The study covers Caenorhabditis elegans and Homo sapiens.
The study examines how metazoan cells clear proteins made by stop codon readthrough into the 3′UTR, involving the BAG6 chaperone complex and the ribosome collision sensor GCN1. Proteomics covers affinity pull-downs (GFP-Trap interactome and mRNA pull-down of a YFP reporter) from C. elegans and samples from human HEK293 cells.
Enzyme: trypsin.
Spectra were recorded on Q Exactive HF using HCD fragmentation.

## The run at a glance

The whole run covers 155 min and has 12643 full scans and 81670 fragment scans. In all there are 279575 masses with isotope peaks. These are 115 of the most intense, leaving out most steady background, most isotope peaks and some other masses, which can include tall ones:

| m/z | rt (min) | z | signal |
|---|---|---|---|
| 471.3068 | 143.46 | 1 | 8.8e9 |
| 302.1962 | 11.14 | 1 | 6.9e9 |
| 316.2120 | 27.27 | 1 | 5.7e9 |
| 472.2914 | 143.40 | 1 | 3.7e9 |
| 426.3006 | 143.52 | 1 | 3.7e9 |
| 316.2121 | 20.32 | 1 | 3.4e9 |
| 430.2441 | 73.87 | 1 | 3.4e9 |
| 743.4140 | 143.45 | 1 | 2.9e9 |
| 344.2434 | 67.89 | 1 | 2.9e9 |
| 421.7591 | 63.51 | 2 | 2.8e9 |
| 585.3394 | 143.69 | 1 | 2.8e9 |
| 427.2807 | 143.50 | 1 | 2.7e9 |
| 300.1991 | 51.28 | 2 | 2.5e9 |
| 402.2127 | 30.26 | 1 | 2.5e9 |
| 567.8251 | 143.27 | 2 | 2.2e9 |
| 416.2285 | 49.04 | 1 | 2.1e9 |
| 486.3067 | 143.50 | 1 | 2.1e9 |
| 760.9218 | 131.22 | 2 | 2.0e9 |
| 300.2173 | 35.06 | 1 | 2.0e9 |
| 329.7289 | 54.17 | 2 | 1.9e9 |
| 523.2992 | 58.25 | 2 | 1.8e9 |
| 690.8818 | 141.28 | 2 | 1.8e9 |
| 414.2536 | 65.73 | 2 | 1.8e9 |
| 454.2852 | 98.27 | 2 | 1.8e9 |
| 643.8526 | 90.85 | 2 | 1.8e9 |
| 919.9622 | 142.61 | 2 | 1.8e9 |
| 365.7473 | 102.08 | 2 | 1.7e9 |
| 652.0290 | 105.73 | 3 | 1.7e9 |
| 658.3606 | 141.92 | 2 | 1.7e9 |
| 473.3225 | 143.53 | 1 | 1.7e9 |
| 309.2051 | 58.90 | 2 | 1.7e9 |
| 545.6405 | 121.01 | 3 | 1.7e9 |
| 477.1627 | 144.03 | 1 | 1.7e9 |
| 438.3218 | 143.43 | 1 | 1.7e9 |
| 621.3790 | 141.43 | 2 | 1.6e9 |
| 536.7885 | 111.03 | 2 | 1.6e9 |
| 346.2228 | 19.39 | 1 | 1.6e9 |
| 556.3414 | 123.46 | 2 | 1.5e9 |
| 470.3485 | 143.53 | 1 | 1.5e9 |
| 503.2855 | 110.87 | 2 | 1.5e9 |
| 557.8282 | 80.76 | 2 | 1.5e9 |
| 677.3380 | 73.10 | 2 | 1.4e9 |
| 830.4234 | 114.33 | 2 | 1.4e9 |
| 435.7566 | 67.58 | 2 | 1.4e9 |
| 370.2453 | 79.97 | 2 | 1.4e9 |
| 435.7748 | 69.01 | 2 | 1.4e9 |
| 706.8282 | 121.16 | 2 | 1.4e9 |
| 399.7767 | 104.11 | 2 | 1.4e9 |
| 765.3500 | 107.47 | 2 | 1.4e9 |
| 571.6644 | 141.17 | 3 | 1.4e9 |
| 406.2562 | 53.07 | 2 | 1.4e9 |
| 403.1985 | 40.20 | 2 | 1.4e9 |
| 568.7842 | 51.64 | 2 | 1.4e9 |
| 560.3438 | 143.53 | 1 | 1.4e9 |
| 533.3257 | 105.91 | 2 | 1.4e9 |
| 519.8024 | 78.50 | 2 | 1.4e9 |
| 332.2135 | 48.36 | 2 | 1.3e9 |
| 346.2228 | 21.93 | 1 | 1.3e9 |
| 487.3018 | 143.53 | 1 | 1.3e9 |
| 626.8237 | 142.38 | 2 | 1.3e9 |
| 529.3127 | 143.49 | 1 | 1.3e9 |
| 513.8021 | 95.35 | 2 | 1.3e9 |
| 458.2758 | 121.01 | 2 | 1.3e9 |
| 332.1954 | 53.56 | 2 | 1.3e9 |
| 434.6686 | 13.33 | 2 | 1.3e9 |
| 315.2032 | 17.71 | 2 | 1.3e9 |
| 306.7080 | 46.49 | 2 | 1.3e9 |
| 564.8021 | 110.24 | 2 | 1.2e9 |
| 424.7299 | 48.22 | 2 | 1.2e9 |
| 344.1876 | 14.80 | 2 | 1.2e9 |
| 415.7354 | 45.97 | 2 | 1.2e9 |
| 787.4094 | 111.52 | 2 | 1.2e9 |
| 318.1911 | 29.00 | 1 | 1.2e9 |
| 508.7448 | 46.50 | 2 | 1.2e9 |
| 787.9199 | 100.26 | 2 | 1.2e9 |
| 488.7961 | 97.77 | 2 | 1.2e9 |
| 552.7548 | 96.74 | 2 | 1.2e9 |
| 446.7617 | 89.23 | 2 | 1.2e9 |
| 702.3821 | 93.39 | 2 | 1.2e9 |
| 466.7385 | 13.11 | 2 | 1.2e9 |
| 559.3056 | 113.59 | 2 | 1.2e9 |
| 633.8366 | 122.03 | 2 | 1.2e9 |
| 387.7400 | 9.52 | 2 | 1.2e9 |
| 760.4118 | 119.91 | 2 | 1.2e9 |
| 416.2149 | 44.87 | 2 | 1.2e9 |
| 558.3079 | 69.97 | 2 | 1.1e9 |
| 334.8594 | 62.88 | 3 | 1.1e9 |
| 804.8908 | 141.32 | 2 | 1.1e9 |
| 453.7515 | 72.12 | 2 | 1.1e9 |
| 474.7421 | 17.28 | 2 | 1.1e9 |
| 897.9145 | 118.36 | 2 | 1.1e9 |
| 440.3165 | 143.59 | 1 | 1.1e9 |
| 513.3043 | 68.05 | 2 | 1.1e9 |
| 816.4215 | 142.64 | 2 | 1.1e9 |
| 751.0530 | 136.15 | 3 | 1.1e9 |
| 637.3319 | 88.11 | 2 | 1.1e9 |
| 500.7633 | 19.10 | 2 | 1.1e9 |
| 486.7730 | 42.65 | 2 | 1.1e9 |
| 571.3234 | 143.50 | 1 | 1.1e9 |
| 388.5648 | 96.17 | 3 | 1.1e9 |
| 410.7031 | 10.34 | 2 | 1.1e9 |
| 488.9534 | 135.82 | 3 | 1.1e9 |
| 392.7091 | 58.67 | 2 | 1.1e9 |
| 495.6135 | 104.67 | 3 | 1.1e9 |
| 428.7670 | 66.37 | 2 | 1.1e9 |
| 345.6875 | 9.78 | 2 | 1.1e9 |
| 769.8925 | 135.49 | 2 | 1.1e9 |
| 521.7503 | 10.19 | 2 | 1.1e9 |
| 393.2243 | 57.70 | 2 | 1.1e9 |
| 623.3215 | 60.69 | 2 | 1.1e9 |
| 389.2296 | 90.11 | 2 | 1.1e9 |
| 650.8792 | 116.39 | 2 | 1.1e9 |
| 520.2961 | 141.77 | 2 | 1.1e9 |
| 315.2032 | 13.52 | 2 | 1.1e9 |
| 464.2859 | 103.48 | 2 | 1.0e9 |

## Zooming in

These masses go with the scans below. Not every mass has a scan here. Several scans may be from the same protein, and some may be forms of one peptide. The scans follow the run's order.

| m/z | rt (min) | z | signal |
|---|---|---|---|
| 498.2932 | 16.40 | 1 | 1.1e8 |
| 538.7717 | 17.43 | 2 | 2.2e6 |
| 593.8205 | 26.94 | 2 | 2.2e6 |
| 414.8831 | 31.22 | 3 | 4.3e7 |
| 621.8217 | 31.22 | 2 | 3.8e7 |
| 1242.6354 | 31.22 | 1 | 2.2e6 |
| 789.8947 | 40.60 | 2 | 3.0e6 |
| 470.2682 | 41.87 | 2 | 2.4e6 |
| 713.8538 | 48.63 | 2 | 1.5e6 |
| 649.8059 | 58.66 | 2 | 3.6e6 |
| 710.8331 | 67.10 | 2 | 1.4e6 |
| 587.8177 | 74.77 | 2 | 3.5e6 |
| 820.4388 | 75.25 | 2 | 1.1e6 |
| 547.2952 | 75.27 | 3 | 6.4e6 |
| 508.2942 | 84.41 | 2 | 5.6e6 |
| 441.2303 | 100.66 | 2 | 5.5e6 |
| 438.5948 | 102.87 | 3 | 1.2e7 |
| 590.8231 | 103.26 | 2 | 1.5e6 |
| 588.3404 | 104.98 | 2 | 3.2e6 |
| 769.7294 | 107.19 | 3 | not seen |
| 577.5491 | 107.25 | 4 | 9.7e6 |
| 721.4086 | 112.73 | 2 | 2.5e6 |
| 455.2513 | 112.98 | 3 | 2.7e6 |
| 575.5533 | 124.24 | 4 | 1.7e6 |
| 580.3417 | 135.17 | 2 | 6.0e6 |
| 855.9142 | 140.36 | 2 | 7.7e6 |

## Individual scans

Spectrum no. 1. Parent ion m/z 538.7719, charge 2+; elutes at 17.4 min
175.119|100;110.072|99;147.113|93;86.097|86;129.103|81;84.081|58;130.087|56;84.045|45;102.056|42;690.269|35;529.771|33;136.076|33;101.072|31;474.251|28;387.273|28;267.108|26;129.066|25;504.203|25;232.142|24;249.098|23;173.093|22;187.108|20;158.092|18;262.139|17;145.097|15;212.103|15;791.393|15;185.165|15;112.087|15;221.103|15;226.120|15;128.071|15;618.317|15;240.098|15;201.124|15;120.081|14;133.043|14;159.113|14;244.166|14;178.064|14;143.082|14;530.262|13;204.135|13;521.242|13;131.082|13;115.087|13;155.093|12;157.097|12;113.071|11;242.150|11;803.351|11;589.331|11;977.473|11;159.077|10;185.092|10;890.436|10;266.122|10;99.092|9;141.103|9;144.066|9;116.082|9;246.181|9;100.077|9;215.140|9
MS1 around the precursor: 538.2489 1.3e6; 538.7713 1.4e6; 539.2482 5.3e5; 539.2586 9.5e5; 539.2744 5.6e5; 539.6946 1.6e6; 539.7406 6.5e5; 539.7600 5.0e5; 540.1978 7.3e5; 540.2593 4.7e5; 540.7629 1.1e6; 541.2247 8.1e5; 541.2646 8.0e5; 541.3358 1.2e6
Putative peptide: ERDSSDIVR
Chance of being right: 99%
From: Protein HGH1 homolog (CELE_Y54H5A.2, Q9BL64)
Identified fragments:
| m/z | ion |
|---|---|
| 84.045 | imm(E-H2O) |
| 86.097 | imm(L/I) |
| 102.056 | a1 |
| 112.087 | imm(R-NH3) |
| 158.092 | y1-NH3 |
| 175.119 | y1 |
| 387.273 | y3 |
| 474.251 | y8++ |
| 529.771 | precursor-H2O++ |
| 530.262 | precursor-NH3++ |
| 589.331 | y5 |
| 690.269 | b6 |
| 791.393 | y7 |
| 803.351 | b7 |

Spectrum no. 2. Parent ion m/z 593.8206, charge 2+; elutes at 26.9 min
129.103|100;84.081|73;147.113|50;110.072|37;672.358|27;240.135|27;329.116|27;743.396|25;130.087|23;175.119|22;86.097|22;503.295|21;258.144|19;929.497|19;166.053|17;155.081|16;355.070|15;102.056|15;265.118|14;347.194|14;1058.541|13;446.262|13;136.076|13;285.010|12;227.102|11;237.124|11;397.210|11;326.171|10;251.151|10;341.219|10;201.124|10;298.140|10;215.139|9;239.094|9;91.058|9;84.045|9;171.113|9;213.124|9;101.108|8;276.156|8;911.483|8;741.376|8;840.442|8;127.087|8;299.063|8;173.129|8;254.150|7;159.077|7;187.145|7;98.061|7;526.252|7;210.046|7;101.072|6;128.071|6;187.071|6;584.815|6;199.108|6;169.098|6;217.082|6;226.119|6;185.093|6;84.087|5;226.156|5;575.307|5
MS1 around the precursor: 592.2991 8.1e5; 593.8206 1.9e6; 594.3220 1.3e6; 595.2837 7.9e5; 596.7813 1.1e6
Putative peptide: KIN(+0.98)SAPPTETK
Chance of being right: 80%
From: Bromodomain adjacent to zinc finger domain protein 1A (BAZ1A, Q9NRL2, Homo sapiens), if the peptide is right
Identified fragments:
| m/z | ion |
|---|---|
| 84.045 | imm(E-H2O) |
| 84.081 | imm(K-NH3) |
| 86.097 | imm(L/I) |
| 101.108 | a1 |
| 102.056 | imm(E) |
| 129.103 | y1-H2O |
| 130.087 | y1-NH3 |
| 147.113 | y1 |
| 258.144 | b5++ |
| 397.210 | b8-NH3++ |
| 526.252 | PPTET internal |
| 575.307 | y5 |
| 584.815 | precursor-H2O++ |
| 672.358 | y6 |
| 743.396 | y7 |
| 1058.541 | y10 |

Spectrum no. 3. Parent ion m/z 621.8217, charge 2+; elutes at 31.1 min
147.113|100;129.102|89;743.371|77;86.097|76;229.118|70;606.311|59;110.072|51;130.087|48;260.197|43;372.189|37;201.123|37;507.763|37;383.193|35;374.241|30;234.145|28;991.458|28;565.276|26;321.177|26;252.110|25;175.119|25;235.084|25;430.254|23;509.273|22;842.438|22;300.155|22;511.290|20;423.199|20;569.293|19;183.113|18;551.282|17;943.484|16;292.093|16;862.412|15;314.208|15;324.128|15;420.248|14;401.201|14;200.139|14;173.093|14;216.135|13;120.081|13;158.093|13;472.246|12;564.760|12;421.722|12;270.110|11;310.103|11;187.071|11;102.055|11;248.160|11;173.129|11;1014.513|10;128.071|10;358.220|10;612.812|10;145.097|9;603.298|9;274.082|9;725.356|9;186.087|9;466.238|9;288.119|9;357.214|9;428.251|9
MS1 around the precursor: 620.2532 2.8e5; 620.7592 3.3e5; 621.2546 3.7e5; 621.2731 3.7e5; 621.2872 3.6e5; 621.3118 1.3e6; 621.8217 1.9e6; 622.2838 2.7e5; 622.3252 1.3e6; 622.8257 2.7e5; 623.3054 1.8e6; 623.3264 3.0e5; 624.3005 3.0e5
Putative peptide: LDATVHGEVSSK
Chance of being right: 99%
From: Protein disulfide-isomerase 2 (pdi-2, Q17770)
Identified fragments:
| m/z | ion |
|---|---|
| 86.097 | imm(L/I) |
| 102.055 | imm(E) |
| 110.072 | imm(H) |
| 129.102 | y1-H2O |
| 130.087 | y1-NH3 |
| 145.097 | AT-CO internal |
| 147.113 | y1 |
| 173.093 | AT internal |
| 187.071 | DA internal |
| 201.123 | a2 |
| 216.135 | y2-H2O |
| 229.118 | b2 |
| 234.145 | y2 |
| 270.110 | DAT-H2O internal |
| 288.119 | DAT internal |
| 300.155 | b3 |
| 321.177 | y3 |
| 324.128 | HGE internal |
| 372.189 | y7++ |
| 383.193 | b4-H2O |
| 401.201 | b4 |
| 420.248 | y4 |
| 421.722 | y8++ |
| 423.199 | VHGE internal |
| 472.246 | y9++ |
| 507.763 | y10++ |
| 565.276 | y11++ |
| 606.311 | y6 |
| 612.812 | precursor-H2O++ |
| 725.356 | y7-H2O |
| 743.371 | y7 |
| 842.438 | y8 |
| 943.484 | y9 |
| 1014.513 | y10 |

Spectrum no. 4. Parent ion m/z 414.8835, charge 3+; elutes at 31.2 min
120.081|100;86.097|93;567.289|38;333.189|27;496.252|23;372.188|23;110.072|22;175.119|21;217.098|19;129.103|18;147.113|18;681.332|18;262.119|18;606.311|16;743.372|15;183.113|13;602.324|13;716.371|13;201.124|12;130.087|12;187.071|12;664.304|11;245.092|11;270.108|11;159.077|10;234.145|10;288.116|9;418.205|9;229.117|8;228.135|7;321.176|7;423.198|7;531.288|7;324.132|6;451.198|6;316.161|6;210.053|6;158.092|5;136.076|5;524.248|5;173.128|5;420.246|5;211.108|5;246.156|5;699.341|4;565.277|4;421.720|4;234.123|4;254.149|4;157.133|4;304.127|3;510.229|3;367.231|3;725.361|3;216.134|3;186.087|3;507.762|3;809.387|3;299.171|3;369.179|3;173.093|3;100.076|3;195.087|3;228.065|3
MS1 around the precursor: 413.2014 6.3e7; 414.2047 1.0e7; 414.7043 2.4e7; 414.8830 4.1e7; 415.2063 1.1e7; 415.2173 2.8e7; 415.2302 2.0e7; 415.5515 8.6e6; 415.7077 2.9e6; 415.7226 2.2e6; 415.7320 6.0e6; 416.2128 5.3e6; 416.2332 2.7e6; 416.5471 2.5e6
Same neutral mass as scan 3, at another charge and at about the same time. Shared peaks include scan 3's y3, y4, y6, y7, y7++, y8++, y10++ and y11++.
Putative peptide: LDATVHGEVSSK
Chance of being right: 99%
From: Protein disulfide-isomerase 2 (pdi-2, Q17770)
Identified fragments:
| m/z | ion |
|---|---|
| 86.097 | imm(L/I) |
| 110.072 | imm(H) |
| 129.103 | y1-H2O |
| 130.087 | y1-NH3 |
| 147.113 | y1 |
| 201.124 | a2 |
| 211.108 | b2-H2O |
| 216.134 | y2-H2O |
| 229.117 | b2 |
| 234.145 | y2 |
| 321.176 | y3 |
| 324.132 | HGE internal |
| 372.188 | y7++ |
| 420.246 | y4 |
| 421.720 | y8++ |
| 423.198 | VHGE internal |
| 496.252 | b10-H2O++ |
| 507.762 | y10++ |
| 565.277 | y11++ |
| 606.311 | y6 |
| 725.361 | y7-H2O |
| 743.372 | y7 |

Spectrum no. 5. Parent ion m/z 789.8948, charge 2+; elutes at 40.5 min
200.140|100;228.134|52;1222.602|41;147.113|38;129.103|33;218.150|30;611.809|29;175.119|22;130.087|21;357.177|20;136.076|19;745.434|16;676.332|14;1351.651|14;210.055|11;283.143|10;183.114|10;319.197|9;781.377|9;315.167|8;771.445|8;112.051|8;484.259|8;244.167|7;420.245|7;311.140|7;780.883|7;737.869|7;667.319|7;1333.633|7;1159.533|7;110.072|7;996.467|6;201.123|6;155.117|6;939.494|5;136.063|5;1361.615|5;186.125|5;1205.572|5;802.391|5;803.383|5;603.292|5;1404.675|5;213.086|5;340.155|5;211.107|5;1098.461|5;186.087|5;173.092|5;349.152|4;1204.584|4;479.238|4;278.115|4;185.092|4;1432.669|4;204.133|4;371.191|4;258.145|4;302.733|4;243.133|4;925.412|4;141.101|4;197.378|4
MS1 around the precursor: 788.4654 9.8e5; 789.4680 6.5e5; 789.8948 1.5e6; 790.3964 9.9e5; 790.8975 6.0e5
Putative peptide: NIEPADREAYTTAK
Chance of being right: 99%
From: N-alpha-acetyltransferase daf-31 (daf-31, O61219)
Identified fragments:
| m/z | ion |
|---|---|
| 129.103 | y1-H2O |
| 130.087 | y1-NH3 |
| 136.076 | imm(Y) |
| 147.113 | y1 |
| 173.092 | TA internal |
| 200.140 | a2 |
| 201.123 | y2-NH3 |
| 211.107 | b2-NH3 |
| 218.150 | y2 |
| 228.134 | b2 |
| 243.133 | IE internal |
| 319.197 | y3 |
| 340.155 | b3-NH3 |
| 357.177 | b3 |
| 420.245 | y4 |
| 603.292 | y11-NH3++ |
| 611.809 | y11++ |
| 667.319 | y12-H2O++ |
| 676.332 | y12++ |
| 780.883 | precursor-H2O++ |
| 781.377 | precursor-NH3++ |
| 939.494 | y8 |
| 996.467 | b9 |
| 1159.533 | b10 |
| 1204.584 | y11-H2O |
| 1205.572 | y11-NH3 |
| 1222.602 | y11 |
| 1333.633 | y12-H2O |
| 1351.651 | y12 |
| 1404.675 | a13 |
| 1432.669 | b13 |

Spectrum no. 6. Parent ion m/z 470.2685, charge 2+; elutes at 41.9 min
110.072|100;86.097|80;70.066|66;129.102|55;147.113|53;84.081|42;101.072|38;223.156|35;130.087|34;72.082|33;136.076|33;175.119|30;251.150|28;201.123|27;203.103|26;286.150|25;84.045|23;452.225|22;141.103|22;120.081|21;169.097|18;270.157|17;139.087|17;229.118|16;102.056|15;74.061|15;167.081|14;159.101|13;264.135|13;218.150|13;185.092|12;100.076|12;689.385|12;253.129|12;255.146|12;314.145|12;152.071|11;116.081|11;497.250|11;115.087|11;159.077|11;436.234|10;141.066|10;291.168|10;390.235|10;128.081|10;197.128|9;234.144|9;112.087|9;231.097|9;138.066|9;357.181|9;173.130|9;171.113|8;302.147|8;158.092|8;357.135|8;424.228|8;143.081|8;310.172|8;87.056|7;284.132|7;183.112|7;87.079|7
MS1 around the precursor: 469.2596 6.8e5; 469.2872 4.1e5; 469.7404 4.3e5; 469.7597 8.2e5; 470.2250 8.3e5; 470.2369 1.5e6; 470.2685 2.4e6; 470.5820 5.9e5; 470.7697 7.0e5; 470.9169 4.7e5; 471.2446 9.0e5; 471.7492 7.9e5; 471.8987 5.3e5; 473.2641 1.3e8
Putative peptide: HLGIEVGSK
Chance of being right: 99%
From: Lysine-specific demethylase 7 homolog (jmjd-1.2, Q9GYI0)
Identified fragments:
| m/z | ion |
|---|---|
| 72.082 | imm(V) |
| 84.045 | imm(E-H2O) |
| 84.081 | imm(K-NH3) |
| 86.097 | imm(L/I) |
| 102.056 | imm(E) |
| 110.072 | imm(H) |
| 129.102 | y1-H2O |
| 130.087 | y1-NH3 |
| 147.113 | y1 |
| 223.156 | a2 |
| 234.144 | y2 |
| 251.150 | b2 |
| 291.168 | y3 |
| 390.235 | y4 |
| 689.385 | y7 |

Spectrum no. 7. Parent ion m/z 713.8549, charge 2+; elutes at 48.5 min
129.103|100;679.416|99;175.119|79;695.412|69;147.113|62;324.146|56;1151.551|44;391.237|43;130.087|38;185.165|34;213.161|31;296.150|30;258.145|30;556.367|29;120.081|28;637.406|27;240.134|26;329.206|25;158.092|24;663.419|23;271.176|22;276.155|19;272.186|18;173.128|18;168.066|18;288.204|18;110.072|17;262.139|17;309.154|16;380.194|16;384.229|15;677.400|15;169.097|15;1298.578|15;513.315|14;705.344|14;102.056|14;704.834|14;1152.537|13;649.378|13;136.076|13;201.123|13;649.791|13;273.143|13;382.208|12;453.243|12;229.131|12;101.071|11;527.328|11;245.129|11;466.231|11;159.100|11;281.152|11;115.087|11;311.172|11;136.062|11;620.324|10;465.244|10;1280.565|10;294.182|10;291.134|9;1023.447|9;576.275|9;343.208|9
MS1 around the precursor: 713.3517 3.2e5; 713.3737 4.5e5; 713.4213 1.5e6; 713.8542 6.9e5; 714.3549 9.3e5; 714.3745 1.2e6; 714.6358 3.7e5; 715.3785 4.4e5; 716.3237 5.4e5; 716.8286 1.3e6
Putative peptide: KFDDGRVAFDEK
Chance of being right: 90%
From: Protein disulfide-isomerase 2 (pdi-2, Q17770)
Identified fragments:
| m/z | ion |
|---|---|
| 102.056 | imm(E) |
| 120.081 | imm(F) |
| 129.103 | y1-H2O |
| 130.087 | y1-NH3 |
| 147.113 | y1 |
| 258.145 | y2-H2O |
| 276.155 | y2 |
| 576.275 | b10++ |
| 704.834 | precursor-H2O++ |
| 705.344 | precursor-NH3++ |
| 1151.551 | b10 |
| 1298.578 | y11 |

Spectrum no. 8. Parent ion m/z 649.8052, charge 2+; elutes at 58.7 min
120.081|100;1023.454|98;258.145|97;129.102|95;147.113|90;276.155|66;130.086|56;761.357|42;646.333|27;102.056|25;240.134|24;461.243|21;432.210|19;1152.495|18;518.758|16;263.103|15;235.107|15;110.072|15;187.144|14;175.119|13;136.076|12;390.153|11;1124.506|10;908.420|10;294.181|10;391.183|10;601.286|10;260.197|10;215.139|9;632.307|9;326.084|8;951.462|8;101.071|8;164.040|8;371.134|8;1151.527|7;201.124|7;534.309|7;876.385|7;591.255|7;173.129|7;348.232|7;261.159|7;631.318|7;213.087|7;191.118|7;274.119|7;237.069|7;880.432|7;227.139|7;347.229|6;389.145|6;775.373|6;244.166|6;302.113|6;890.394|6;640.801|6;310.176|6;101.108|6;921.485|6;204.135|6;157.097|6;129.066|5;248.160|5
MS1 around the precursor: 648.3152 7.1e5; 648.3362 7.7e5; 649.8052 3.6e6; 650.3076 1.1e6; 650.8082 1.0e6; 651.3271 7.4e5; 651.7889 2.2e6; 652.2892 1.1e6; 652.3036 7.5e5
Compared with scan 7, this peptide measures about 128.10 Da lighter. Recurring here: that scan's y1 and y2. Moved by the same mass: that scan's b10 to 1023.454 (b9 here).
Putative peptide: FDDGRVAFDEK
Chance of being right: 99%
From: Protein disulfide-isomerase 2 (pdi-2, Q17770)
Identified fragments:
| m/z | ion |
|---|---|
| 101.108 | imm(K) |
| 102.056 | imm(E) |
| 120.081 | imm(F) |
| 129.102 | y1-H2O |
| 130.086 | y1-NH3 |
| 147.113 | y1 |
| 235.107 | a2 |
| 258.145 | y2-H2O |
| 263.103 | b2 |
| 276.155 | y2 |
| 391.183 | y3 |
| 461.243 | y8++ |
| 518.758 | y9++ |
| 591.255 | b5 |
| 640.801 | precursor-H2O++ |
| 761.357 | b7 |
| 880.432 | a8 |
| 908.420 | b8 |
| 921.485 | y8 |
| 1023.454 | b9 |
| 1124.506 | a10 |
| 1151.527 | y10 |
| 1152.495 | b10 |

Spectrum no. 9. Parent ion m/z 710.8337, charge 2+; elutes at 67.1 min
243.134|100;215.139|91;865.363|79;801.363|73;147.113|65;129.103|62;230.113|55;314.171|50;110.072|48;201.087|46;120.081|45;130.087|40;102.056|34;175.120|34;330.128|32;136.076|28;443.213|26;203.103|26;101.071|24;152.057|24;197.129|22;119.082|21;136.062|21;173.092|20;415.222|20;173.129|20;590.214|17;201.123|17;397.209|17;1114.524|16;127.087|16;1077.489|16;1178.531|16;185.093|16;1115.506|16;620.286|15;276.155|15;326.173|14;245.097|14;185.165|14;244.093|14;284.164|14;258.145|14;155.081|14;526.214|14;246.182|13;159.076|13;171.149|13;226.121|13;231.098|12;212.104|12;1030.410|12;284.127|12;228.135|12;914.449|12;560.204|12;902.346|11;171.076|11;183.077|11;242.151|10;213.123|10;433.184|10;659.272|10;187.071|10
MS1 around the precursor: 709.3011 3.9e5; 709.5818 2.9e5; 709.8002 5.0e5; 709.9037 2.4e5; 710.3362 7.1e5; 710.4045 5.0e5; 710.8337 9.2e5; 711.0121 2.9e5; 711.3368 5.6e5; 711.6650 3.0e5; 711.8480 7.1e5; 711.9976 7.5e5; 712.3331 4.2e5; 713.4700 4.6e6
Putative peptide: IEAEIPM(+15.99)ETDEK
Chance of being right: 90%
Runners-up: IEAEIP(+15.99)METDEK, probability 5%
From: CCHC-type domain-containing protein (CELE_F07E5.5, P91223)
Identified fragments for the leading candidate:
| m/z | ion |
|---|---|
| 102.056 | imm(E) |
| 129.103 | y1-H2O |
| 130.087 | y1-NH3 |
| 147.113 | y1 |
| 215.139 | a2 |
| 243.134 | b2 |
| 258.145 | y2-H2O |
| 276.155 | y2 |
| 314.171 | b3 |
| 330.128 | EAE internal |
| 433.184 | y7++ |
| 443.213 | b4 |
| 590.214 | PM(+15.99)ETD internal |
| 801.363 | y7-CH4SO |
| 865.363 | y7 |
| 914.449 | y8-CH4SO |
| 1114.524 | y10-CH4SO |
| 1178.531 | y10 |

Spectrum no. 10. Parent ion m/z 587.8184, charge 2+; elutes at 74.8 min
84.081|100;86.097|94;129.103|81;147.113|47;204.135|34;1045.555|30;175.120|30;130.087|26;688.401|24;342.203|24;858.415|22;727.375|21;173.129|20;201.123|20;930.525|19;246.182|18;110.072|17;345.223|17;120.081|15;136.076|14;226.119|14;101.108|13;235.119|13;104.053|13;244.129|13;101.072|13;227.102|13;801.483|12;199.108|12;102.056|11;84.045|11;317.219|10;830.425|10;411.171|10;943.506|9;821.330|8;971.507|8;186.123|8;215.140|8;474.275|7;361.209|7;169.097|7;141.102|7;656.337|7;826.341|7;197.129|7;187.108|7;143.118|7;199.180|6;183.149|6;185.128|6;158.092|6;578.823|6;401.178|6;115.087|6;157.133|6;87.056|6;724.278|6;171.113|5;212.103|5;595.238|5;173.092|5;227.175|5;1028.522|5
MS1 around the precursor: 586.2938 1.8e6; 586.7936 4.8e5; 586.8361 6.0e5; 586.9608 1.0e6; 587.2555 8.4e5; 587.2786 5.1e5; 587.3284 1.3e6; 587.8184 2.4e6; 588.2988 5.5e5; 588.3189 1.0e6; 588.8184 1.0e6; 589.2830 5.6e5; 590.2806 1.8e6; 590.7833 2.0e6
Putative peptide: REDVVGAMLGK
Chance of being right: 99%
From: CTP synthase (ctps-1, A0A8S4QD99)
Identified fragments:
| m/z | ion |
|---|---|
| 84.045 | imm(E-H2O) |
| 84.081 | imm(K-NH3) |
| 86.097 | imm(L/I) |
| 101.108 | imm(K) |
| 102.056 | imm(E) |
| 104.053 | imm(M) |
| 129.103 | y1-H2O |
| 130.087 | y1-NH3 |
| 147.113 | y1 |
| 186.123 | y2-H2O |
| 187.108 | y2-NH3 |
| 204.135 | y2 |
| 317.219 | y3 |
| 401.178 | b3 |
| 656.337 | b6 |
| 727.375 | b7 |
| 830.425 | a8 |
| 858.415 | b8 |
| 943.506 | a9 |
| 971.507 | b9 |
| 1028.522 | b10 |

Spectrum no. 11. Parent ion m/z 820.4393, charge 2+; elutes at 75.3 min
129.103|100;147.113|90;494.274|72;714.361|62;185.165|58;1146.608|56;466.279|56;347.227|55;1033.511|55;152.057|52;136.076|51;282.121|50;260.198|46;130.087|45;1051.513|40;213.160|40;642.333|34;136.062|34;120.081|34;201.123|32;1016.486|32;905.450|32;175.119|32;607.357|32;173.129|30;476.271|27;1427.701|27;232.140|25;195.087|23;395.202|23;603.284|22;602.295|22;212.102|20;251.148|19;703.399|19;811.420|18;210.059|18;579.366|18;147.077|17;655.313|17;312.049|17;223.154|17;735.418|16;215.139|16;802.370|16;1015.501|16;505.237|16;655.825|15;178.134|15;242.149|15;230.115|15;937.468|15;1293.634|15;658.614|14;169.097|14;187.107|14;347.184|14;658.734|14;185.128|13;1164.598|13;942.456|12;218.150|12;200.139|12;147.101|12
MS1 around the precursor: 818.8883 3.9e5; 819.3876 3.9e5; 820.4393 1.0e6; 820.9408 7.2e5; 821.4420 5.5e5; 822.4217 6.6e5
Putative peptide: LVSGHIQSDNLESLK
Chance of being right: 99%
From: D-aspartate oxidase 2 (ddo-2, Q19564)
Identified fragments:
| m/z | ion |
|---|---|
| 129.103 | y1-H2O |
| 130.087 | y1-NH3 |
| 147.113 | y1 |
| 169.097 | VS-H2O internal |
| 173.129 | SL-CO internal |
| 185.165 | a2 |
| 187.107 | VS internal |
| 195.087 | GH internal |
| 201.123 | SL internal |
| 213.160 | b2 |
| 223.154 | HI-CO internal |
| 242.149 | IQ internal |
| 251.148 | HI internal |
| 260.198 | y2 |
| 282.121 | SGH internal |
| 347.227 | y3 |
| 395.202 | SGHI internal |
| 466.279 | a5 |
| 476.271 | y4 |
| 494.274 | b5 |
| 607.357 | b6 |
| 642.333 | y11++ |
| 703.399 | y6 |
| 714.361 | y13++ |
| 735.418 | b7 |
| 811.420 | precursor-H2O++ |
| 905.450 | y8 |
| 937.468 | b9 |
| 1015.501 | y9-H2O |
| 1016.486 | y9-NH3 |
| 1033.511 | y9 |
| 1051.513 | b10 |
| 1146.608 | y10 |
| 1164.598 | b11 |
| 1293.634 | b12 |
| 1427.701 | y13 |

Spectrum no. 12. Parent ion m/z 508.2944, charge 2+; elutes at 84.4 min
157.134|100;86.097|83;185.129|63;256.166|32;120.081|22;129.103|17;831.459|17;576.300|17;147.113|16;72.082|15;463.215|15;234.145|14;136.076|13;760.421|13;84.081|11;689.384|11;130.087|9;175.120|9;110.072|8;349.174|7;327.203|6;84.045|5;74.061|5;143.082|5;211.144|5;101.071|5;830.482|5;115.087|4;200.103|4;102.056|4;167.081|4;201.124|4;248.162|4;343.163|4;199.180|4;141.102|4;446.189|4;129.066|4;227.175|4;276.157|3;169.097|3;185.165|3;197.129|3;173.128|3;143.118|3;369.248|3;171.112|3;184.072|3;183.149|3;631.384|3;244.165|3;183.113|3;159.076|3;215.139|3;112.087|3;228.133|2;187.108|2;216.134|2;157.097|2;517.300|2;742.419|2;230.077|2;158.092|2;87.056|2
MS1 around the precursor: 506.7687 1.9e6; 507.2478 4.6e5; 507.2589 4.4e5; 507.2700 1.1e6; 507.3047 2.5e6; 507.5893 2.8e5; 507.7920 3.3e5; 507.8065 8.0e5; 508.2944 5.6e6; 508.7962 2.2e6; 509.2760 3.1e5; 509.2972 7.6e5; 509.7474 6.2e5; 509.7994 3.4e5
Putative peptide: ALAALLNDSK
Chance of being right: 99%
From: Regulator of nonsense transcripts 1 (smg-2, O76512)
Identified fragments:
| m/z | ion |
|---|---|
| 84.081 | imm(K-NH3) |
| 86.097 | imm(L/I) |
| 87.056 | imm(N) |
| 115.087 | AA-CO internal |
| 129.103 | y1-H2O |
| 130.087 | y1-NH3 |
| 143.082 | AA internal |
| 147.113 | y1 |
| 157.134 | a2 |
| 185.129 | b2 |
| 199.180 | LL-CO internal |
| 216.134 | y2-H2O |
| 227.175 | LL internal |
| 228.133 | LN internal |
| 230.077 | ND internal |
| 234.145 | y2 |
| 256.166 | b3 |
| 327.203 | b4 |
| 343.163 | LND internal |
| 349.174 | y3 |
| 369.248 | LAAL internal |
| 446.189 | y4-NH3 |
| 463.215 | y4 |
| 576.300 | y5 |
| 689.384 | y6 |
| 760.421 | y7 |
| 831.459 | y8 |

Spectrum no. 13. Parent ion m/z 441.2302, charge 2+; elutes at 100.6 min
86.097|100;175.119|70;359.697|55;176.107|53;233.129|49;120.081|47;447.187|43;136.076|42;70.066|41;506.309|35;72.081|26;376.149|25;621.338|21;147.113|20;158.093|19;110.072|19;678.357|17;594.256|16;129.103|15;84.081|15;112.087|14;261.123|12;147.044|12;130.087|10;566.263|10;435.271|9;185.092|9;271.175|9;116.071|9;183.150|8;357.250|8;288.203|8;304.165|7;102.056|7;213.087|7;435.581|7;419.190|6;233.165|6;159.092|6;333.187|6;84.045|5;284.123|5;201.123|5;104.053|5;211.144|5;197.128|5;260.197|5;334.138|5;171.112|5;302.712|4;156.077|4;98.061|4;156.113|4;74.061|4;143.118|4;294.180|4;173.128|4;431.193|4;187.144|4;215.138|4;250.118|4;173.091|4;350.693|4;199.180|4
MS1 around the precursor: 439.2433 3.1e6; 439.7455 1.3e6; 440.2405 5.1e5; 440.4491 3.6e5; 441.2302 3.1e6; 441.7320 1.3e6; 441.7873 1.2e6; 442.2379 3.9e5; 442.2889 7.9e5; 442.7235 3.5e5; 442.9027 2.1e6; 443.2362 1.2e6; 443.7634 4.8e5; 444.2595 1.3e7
Putative peptide: M(+15.99)LDAFIR
Chance of being right: 90%
From: Transposase (CELE_Y17D7C.1, O62407)
Identified fragments:
| m/z | ion |
|---|---|
| 86.097 | imm(L/I) |
| 104.053 | imm(M) |
| 112.087 | imm(R-NH3) |
| 120.081 | imm(F) |
| 158.093 | y1-NH3 |
| 175.119 | y1 |
| 197.128 | b2-CH4SO |
| 233.129 | a2 |
| 261.123 | b2 |
| 271.175 | y2-NH3 |
| 288.203 | y2 |
| 334.138 | DAF internal |
| 376.149 | b3 |
| 435.271 | y3 |
| 447.187 | b4 |
| 506.309 | y4 |
| 566.263 | a5 |
| 594.256 | b5 |
| 621.338 | y5 |

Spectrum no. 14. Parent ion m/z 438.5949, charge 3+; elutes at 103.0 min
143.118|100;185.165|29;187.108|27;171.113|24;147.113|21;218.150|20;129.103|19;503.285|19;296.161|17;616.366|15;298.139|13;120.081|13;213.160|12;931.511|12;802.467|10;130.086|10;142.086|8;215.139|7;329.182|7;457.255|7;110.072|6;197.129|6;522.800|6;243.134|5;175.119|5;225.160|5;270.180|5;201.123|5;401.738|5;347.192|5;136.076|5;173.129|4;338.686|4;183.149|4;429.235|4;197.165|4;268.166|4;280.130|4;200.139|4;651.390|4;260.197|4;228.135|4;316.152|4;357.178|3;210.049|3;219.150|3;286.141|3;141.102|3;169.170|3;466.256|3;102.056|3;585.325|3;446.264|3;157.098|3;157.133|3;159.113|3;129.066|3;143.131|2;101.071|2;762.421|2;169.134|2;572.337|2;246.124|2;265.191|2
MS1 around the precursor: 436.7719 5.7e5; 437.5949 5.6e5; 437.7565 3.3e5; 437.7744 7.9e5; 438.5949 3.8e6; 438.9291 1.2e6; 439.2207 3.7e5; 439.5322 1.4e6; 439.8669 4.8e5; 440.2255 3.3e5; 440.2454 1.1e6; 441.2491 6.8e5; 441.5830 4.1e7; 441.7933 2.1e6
Putative peptide: GIVLEK(+58.01)IGVEAK
Chance of being right: 75%
From: Small ribosomal subunit protein uS12 (rps-23, Q19877), if the peptide is right
Identified fragments:
| m/z | ion |
|---|---|
| 102.056 | imm(E) |
| 129.103 | y1-H2O |
| 130.086 | y1-NH3 |
| 143.118 | a2 |
| 147.113 | y1 |
| 157.098 | GV internal |
| 171.113 | b2 |
| 185.165 | IV-CO internal |
| 200.139 | y2-H2O |
| 201.123 | y2-NH3 |
| 213.160 | IV internal |
| 215.139 | LE-CO internal |
| 218.150 | y2 |
| 243.134 | LE internal |
| 270.180 | b3 |
| 286.141 | GVE internal |
| 298.139 | EK(+58.01)-H2O internal |
| 316.152 | EK(+58.01) internal |
| 329.182 | y3-H2O |
| 347.192 | y3 |
| 357.178 | GVEA internal |
| 401.738 | y7++ |
| 429.235 | y4-NH3 |
| 446.264 | y4 |
| 457.255 | y8-H2O++ |
| 466.256 | y8++ |
| 503.285 | y5 |
| 522.800 | y9++ |
| 572.337 | y10++ |
| 616.366 | y6 |
| 802.467 | y7 |
| 931.511 | y8 |

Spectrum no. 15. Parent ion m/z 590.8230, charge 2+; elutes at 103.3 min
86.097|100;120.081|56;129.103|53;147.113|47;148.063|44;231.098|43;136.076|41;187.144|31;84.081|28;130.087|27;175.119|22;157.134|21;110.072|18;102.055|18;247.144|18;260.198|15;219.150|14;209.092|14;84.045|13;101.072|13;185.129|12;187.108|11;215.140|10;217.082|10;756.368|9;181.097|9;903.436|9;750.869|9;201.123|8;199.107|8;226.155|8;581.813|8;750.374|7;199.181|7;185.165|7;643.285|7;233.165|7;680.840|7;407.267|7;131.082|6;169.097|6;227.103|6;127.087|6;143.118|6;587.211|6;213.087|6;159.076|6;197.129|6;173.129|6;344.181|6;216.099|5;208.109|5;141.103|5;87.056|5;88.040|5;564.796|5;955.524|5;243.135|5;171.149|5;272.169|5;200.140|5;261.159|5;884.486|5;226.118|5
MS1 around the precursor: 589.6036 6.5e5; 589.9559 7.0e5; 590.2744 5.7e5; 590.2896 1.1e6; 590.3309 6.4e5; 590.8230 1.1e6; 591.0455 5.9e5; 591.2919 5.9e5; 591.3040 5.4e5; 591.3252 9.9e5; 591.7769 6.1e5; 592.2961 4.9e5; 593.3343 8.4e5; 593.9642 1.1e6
Putative peptide: QPASYNLFIK
Chance of being right: 99%
From: Maestro heat-like repeat-containing protein family member 1 homolog (hpo-27, K8ERU3)
Identified fragments:
| m/z | ion |
|---|---|
| 84.045 | imm(Q-NH3) |
| 84.081 | imm(K-NH3) |
| 86.097 | imm(L/I) |
| 87.056 | imm(N) |
| 101.072 | a1 |
| 120.081 | imm(F) |
| 129.103 | y1-H2O |
| 130.087 | y1-NH3 |
| 136.076 | imm(Y) |
| 147.113 | y1 |
| 208.109 | b2-H2O |
| 209.092 | b2-NH3 |
| 226.118 | b2 |
| 260.198 | y2 |
| 407.267 | y3 |
| 581.813 | precursor-H2O++ |
| 643.285 | b6-H2O |
| 756.368 | b7-H2O |
| 884.486 | y7 |
| 903.436 | b8-H2O |
| 955.524 | y8 |

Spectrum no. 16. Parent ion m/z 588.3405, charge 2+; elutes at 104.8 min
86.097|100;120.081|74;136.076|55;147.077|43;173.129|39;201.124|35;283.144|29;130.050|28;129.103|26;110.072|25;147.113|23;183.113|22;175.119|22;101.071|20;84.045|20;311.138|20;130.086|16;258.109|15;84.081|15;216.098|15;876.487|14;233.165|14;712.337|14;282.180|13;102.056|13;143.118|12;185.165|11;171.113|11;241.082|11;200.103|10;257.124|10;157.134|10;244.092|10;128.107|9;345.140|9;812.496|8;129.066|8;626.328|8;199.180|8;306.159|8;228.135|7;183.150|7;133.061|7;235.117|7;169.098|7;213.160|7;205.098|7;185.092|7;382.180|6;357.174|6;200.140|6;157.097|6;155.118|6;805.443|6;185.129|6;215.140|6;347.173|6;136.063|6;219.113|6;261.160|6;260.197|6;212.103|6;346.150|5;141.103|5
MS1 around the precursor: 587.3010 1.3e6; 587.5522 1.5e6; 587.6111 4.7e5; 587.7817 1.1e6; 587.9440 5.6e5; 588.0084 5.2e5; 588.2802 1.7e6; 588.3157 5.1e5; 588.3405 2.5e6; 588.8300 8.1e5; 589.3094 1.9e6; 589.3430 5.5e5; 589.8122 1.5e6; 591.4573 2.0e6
Putative peptide: VTVADAM(+15.99)LLVK
Chance of being right: 90%
From: CCHC-type domain-containing protein (CELE_F07E5.5, P91223)
Identified fragments:
| m/z | ion |
|---|---|
| 84.081 | imm(K-NH3) |
| 86.097 | imm(L/I) |
| 129.103 | y1-H2O |
| 130.086 | y1-NH3 |
| 147.113 | y1 |
| 173.129 | a2 |
| 183.113 | b2-H2O |
| 201.124 | b2 |
| 258.109 | ADA internal |
| 282.180 | b3-H2O |
| 357.174 | VADA internal |
| 805.443 | y7 |
| 876.487 | y8 |

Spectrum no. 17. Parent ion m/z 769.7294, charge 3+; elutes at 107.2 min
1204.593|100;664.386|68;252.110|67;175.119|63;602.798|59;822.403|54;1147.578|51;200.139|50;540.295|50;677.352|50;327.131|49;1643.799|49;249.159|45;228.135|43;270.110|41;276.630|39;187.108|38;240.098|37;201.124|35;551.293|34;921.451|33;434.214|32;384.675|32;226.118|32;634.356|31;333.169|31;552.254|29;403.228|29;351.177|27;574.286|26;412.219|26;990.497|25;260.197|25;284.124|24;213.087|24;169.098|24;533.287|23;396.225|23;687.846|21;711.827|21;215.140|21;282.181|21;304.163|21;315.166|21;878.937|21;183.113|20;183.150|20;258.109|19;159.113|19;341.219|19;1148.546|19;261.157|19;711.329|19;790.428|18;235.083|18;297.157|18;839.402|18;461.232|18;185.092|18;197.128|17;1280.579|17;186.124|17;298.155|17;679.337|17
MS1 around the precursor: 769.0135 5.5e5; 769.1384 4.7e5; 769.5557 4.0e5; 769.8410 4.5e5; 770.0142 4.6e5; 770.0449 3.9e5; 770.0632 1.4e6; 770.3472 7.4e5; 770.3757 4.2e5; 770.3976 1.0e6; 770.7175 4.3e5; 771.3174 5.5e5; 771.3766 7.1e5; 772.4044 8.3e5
Putative peptide: HNVTVLPGDGIGPEMLHHVER
Chance of being right: 99%
From: Isocitrate dehydrogenase [NAD] subunit, mitochondrial (idhg-1, Q20049)
Identified fragments:
| m/z | ion |
|---|---|
| 175.119 | y1 |
| 183.113 | VT-H2O internal |
| 201.124 | VT internal |
| 228.135 | GIG internal |
| 235.083 | b2-NH3 |
| 252.110 | b2 |
| 270.110 | PGD internal |
| 284.124 | GPE internal |
| 297.157 | NVT-H2O internal |
| 304.163 | y2 |
| 315.166 | NVT internal |
| 327.131 | PGDG internal |
| 333.169 | b3-H2O |
| 351.177 | b3 |
| 403.228 | y3 |
| 434.214 | b4-H2O |
| 461.232 | y7++ |
| 533.287 | b5-H2O |
| 540.295 | y4 |
| 551.293 | b5 |
| 574.286 | y9++ |
| 602.798 | y10++ |
| 664.386 | b6 |
| 677.352 | y5 |
| 679.337 | y12-NH3++ |
| 687.846 | y12++ |
| 790.428 | y6 |
| 822.403 | y15++ |
| 878.937 | y16++ |
| 990.497 | b10 |
| 1147.578 | y9 |
| 1204.593 | y10 |
| 1643.799 | y15 |

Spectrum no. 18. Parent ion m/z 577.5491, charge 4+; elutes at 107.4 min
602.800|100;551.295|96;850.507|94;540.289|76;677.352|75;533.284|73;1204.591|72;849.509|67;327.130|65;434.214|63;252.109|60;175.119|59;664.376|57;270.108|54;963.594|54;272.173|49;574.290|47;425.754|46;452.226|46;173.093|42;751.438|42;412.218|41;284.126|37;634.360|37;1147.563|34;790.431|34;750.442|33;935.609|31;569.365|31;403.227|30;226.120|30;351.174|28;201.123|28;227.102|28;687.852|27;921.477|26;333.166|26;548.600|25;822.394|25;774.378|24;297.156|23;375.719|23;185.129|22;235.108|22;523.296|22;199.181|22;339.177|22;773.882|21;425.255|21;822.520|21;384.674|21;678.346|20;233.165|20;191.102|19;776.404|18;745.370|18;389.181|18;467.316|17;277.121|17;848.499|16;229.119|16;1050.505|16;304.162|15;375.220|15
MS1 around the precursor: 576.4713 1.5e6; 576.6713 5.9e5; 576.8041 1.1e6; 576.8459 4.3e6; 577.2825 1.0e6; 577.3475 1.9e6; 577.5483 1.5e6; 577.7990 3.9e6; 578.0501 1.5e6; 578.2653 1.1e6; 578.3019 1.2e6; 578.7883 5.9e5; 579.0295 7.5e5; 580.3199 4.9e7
The same neutral mass as scan 17, in a different charge state and at about the same time. Shared peaks include that scan's y5, y6, y9, y9++, y10, y10++, y12++ and y15++.
Putative peptide: HNVTVLPGDGIGPEMLHHVER
Chance of being right: 99%
From: Isocitrate dehydrogenase [NAD] subunit, mitochondrial (idhg-1, Q20049)
Identified fragments:
| m/z | ion |
|---|---|
| 175.119 | y1 |
| 201.123 | VT internal |
| 227.102 | PE internal |
| 229.119 | VE internal |
| 252.109 | b2 |
| 270.108 | PGD internal |
| 284.126 | GPE internal |
| 304.162 | y2 |
| 327.130 | PGDG internal |
| 333.166 | b3-H2O |
| 339.177 | y5++ |
| 351.174 | b3 |
| 403.227 | y3 |
| 434.214 | b4-H2O |
| 452.226 | b4 |
| 523.296 | a5 |
| 533.284 | b5-H2O |
| 540.289 | y4 |
| 548.600 | y15+++ |
| 551.295 | b5 |
| 574.290 | y9++ |
| 602.800 | y10++ |
| 664.376 | b6 |
| 677.352 | y5 |
| 687.852 | y12++ |
| 745.370 | y13++ |
| 773.882 | y14++ |
| 774.378 | y14++ iso1 |
| 790.431 | y6 |
| 822.394 | y15++ |
| 921.477 | y7 |
| 1050.505 | y8 |
| 1147.563 | y9 |
| 1204.591 | y10 |

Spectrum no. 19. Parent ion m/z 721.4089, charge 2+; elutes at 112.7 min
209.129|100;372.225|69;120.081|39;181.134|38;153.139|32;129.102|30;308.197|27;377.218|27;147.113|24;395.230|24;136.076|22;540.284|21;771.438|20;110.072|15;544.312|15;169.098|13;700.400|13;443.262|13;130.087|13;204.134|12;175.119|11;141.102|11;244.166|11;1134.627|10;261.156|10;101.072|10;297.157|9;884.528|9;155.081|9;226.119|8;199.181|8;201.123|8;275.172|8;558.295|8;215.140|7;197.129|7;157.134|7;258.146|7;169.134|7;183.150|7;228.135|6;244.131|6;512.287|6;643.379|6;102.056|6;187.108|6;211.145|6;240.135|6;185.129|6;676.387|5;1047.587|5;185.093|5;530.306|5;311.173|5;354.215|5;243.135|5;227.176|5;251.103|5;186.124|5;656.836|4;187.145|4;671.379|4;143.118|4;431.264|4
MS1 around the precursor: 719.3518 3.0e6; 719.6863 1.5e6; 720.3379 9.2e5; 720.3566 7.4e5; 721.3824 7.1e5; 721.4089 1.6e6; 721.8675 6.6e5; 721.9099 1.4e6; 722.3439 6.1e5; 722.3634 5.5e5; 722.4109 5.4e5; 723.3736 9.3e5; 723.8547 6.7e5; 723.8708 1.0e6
Putative peptide: KVEVDVAGLNQLR selected as M+1
Chance of being right: 70%
From: Maestro heat-like repeat-containing protein family member 1 homolog (hpo-27, K8ERU3), if the peptide is right
Identified fragments:
| m/z | ion |
|---|---|
| 175.119 | y1 |
| 211.145 | b2-NH3 |
| 512.287 | y4-H2O |
| 530.306 | y4 |
| 643.379 | y5 |
| 700.400 | y6 |
| 771.438 | y7 |

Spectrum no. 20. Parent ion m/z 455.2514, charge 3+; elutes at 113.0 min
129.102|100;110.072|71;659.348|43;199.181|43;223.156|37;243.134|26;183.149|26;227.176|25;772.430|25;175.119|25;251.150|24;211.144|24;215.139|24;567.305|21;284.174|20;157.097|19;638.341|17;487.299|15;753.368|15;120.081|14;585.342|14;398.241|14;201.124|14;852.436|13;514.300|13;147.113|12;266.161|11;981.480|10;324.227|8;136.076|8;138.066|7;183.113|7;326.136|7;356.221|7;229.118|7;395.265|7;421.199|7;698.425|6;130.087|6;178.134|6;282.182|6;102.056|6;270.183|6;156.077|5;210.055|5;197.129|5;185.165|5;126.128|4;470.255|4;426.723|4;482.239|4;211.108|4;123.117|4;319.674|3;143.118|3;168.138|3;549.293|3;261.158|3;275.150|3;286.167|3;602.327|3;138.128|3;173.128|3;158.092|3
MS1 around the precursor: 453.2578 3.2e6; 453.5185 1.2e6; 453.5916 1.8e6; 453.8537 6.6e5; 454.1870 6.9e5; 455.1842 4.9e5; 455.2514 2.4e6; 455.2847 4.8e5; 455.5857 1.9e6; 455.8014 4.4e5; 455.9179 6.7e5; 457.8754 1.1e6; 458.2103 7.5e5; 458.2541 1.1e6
Putative peptide: GVILEVDAPWHK
Chance of being right: 99%
From: D-aspartate oxidase 2 (ddo-2, Q19564)
Identified fragments:
| m/z | ion |
|---|---|
| 102.056 | imm(E) |
| 110.072 | imm(H) |
| 129.102 | a2 |
| 130.087 | y1-NH3 |
| 147.113 | y1 |
| 157.097 | b2 |
| 266.161 | y2-H2O |
| 270.183 | b3 |
| 284.174 | y2 |
| 319.674 | y5++ |
| 356.221 | ILE internal |
| 421.199 | PWH internal |
| 426.723 | y7++ |
| 470.255 | y3 |
| 482.239 | y8-H2O++ |
| 549.293 | y4-H2O |
| 567.305 | y4 |
| 638.341 | y5 |
| 753.368 | y6 |
| 852.436 | y7 |
| 981.480 | y8 |

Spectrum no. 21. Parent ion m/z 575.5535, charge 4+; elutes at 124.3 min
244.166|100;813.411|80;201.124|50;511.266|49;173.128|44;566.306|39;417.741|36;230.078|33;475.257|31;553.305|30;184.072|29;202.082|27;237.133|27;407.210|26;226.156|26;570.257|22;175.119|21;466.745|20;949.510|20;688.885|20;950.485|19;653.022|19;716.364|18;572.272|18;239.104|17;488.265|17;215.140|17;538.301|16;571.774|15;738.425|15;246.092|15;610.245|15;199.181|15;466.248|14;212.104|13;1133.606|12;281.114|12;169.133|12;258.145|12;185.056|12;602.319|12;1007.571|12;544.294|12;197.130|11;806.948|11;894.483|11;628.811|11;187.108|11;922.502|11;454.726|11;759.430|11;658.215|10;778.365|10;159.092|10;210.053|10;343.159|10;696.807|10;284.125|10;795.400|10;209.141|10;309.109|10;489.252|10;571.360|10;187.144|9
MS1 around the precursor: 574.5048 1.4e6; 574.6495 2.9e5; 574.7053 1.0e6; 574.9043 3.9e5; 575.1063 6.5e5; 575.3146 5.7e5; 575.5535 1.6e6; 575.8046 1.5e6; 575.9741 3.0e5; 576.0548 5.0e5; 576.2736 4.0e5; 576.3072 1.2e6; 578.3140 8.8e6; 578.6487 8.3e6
Putative peptide: NDLMNVHVSLILHPNATGEPK
Chance of being right: 99%
From: CTP synthase (ctps-1, A0A8S4QD99)
Identified fragments:
| m/z | ion |
|---|---|
| 187.108 | y3++ |
| 202.082 | a2 |
| 226.156 | y2-H2O |
| 230.078 | b2 |
| 244.166 | y2 |
| 284.125 | GEP internal |
| 343.159 | b3 |
| 407.210 | y8++ |
| 538.301 | y15+++ |
| 570.257 | PNATGE internal |
| 602.319 | y6 |
| 653.022 | y18+++ |
| 688.885 | y13++ |
| 716.364 | y7 |
| 738.425 | y14++ |
| 795.400 | y8-H2O |
| 806.948 | y15++ |
| 813.411 | y8 |
| 950.485 | y9 |

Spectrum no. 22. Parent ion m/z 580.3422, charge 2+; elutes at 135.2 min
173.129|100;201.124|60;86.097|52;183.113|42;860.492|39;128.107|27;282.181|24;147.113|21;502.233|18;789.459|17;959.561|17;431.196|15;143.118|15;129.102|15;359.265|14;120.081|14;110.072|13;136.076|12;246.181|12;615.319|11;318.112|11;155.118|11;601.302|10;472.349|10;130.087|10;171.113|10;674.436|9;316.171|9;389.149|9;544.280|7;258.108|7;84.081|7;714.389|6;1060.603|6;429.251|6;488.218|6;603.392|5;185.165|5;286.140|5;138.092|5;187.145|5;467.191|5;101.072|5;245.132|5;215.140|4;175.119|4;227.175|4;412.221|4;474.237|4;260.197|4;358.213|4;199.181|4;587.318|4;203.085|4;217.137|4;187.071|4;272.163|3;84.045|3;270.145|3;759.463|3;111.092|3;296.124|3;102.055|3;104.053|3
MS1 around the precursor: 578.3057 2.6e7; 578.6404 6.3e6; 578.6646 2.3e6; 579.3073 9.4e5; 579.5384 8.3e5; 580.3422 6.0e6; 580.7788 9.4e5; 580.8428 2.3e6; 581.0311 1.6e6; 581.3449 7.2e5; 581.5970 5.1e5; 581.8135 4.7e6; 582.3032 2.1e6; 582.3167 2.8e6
Compared with scan 16, this peptide measures about 16.00 Da lighter. Recurring here: that scan's b2 and y1. Shifted by that mass: that scan's y7 to 789.459, y8 to 860.492.
Putative peptide: VTVADAMLLVK
Chance of being right: 99%
From: CCHC-type domain-containing protein (CELE_F07E5.5, P91223)
Identified fragments:
| m/z | ion |
|---|---|
| 84.081 | imm(K-NH3) |
| 86.097 | imm(L/I) |
| 104.053 | imm(M) |
| 129.102 | y1-H2O |
| 130.087 | y1-NH3 |
| 143.118 | VA-CO internal |
| 147.113 | y1 |
| 171.113 | VA internal |
| 173.129 | a2 |
| 183.113 | b2-H2O |
| 187.071 | AD internal |
| 199.181 | LL-CO internal |
| 201.124 | b2 |
| 203.085 | AM internal |
| 217.137 | ML-CO internal |
| 227.175 | LL internal |
| 245.132 | ML internal |
| 246.181 | y2 |
| 258.108 | ADA internal |
| 272.163 | TVA internal |
| 282.181 | b3-H2O |
| 286.140 | VAD internal |
| 316.171 | AML internal |
| 318.112 | DAM internal |
| 359.265 | y3 |
| 389.149 | ADAM internal |
| 429.251 | AMLL internal |
| 431.196 | DAML internal |
| 472.349 | y4 |
| 603.392 | y5 |
| 789.459 | y7 |
| 860.492 | y8 |
| 959.561 | y9 |
| 1060.603 | y10 |

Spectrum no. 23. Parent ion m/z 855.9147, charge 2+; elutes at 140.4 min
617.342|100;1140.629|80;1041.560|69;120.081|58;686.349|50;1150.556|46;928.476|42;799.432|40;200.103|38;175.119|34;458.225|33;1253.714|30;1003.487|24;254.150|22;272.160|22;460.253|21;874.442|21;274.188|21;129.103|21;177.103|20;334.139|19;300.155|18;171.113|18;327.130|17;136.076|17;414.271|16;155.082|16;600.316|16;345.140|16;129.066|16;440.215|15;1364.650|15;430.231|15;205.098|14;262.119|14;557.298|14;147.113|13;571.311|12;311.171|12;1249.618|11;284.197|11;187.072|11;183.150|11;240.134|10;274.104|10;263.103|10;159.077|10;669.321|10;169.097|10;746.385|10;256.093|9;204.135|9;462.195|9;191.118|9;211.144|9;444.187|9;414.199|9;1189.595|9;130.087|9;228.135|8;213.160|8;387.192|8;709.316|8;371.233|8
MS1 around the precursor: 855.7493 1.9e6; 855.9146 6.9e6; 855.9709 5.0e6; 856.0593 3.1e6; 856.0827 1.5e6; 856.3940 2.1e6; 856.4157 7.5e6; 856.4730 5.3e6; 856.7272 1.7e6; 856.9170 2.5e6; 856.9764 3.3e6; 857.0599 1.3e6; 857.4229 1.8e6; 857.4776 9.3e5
Putative peptide: GAAFDVFEQEPPTFR
Chance of being right: 99%
From: D-3-phosphoglycerate dehydrogenase (phdh-1, O17626)
Identified fragments:
| m/z | ion |
|---|---|
| 120.081 | imm(F) |
| 129.066 | b2 |
| 175.119 | y1 |
| 200.103 | b3 |
| 334.139 | AFD internal |
| 444.187 | b5-H2O |
| 462.195 | b5 |
| 600.316 | y5-NH3 |
| 617.342 | y5 |
| 746.385 | y6 |
| 874.442 | y7 |
| 1003.487 | y8 |
| 1150.556 | y9 |
| 1249.618 | y10 |
| 1364.650 | y11 |
Likely co-fragmented peptide: LGESAIVIELPEGEVR [z=2] - b2 171.113, y2 274.188, b3 300.155, b5 458.225, y4 460.253, b6 571.311, y6 686.349, y7 799.432, y8 928.476, y9 1041.560, y10 1140.629, y11 1253.714

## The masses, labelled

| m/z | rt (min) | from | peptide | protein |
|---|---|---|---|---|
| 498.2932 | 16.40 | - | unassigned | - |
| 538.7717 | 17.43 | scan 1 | ERDSSDIVR | Protein HGH1 homolog (Q9BL64) |
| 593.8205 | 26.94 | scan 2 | KIN(+0.98)SAPPTETK (uncertain) | BAZ1A, if the peptide is right |
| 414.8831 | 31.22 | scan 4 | LDATVHGEVSSK | pdi-2 |
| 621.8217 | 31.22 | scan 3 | LDATVHGEVSSK | pdi-2 |
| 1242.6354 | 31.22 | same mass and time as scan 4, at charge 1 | LDATVHGEVSSK | pdi-2 |
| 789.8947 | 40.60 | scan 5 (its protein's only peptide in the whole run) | NIEPADREAYTTAK | daf-31 (rests on one peptide) |
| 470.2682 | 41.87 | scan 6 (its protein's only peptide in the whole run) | HLGIEVGSK | jmjd-1.2 (rests on one peptide) |
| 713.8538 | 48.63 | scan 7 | KFDDGRVAFDEK | pdi-2 |
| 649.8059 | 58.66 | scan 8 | FDDGRVAFDEK | pdi-2 |
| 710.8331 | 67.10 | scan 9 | IEAEIPM(+15.99)ETDEK (site uncertain) | CCHC-type domain-containing protein (P91223) |
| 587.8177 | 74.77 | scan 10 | REDVVGAMLGK | ctps-1 |
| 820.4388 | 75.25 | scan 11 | LVSGHIQSDNLESLK | ddo-2 |
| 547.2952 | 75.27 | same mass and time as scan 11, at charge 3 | LVSGHIQSDNLESLK | ddo-2 |
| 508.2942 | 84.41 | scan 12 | ALAALLNDSK | smg-2 |
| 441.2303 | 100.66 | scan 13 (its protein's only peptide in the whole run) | M(+15.99)LDAFIR | Transposase (O62407) (rests on one peptide) |
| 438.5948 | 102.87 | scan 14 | GIVLEK(+58.01)IGVEAK (uncertain) | rps-23, if the peptide is right |
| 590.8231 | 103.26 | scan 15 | QPASYNLFIK | hpo-27 |
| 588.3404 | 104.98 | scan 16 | VTVADAM(+15.99)LLVK | CCHC-type domain-containing protein (P91223) |
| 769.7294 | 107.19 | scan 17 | HNVTVLPGDGIGPEMLHHVER | idhg-1 |
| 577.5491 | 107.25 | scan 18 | HNVTVLPGDGIGPEMLHHVER | idhg-1 |
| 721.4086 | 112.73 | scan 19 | KVEVDVAGLNQLR selected as M+1 (uncertain) | hpo-27, if the peptide is right |
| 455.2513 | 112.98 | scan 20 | GVILEVDAPWHK | ddo-2 |
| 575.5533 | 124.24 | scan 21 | NDLMNVHVSLILHPNATGEPK | ctps-1 |
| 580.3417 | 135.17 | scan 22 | VTVADAMLLVK | CCHC-type domain-containing protein (P91223) |
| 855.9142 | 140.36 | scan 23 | GAAFDVFEQEPPTFR | phdh-1 |

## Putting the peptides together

- Scans 3, 4, 7 and 8: 3 peptides of Protein disulfide-isomerase 2 (pdi-2, Q17770). These scans cover residues 81-92 and 204-215 of its 493 residues.
- Scans 9, 16 and 22: 2 peptides of CCHC-type domain-containing protein (CELE_F07E5.5, P91223). These scans cover residues 37-48 and 199-209 of its 384 residues.
- Scans 10 and 21: 2 peptides of CTP synthase (ctps-1, A0A8S4QD99). These scans cover residues 197-217 and 662-672 of its 690 residues.
- Scans 11 and 20: 2 peptides of D-aspartate oxidase 2 (ddo-2, Q19564). These scans cover residues 87-101 and 203-214 of its 334 residues.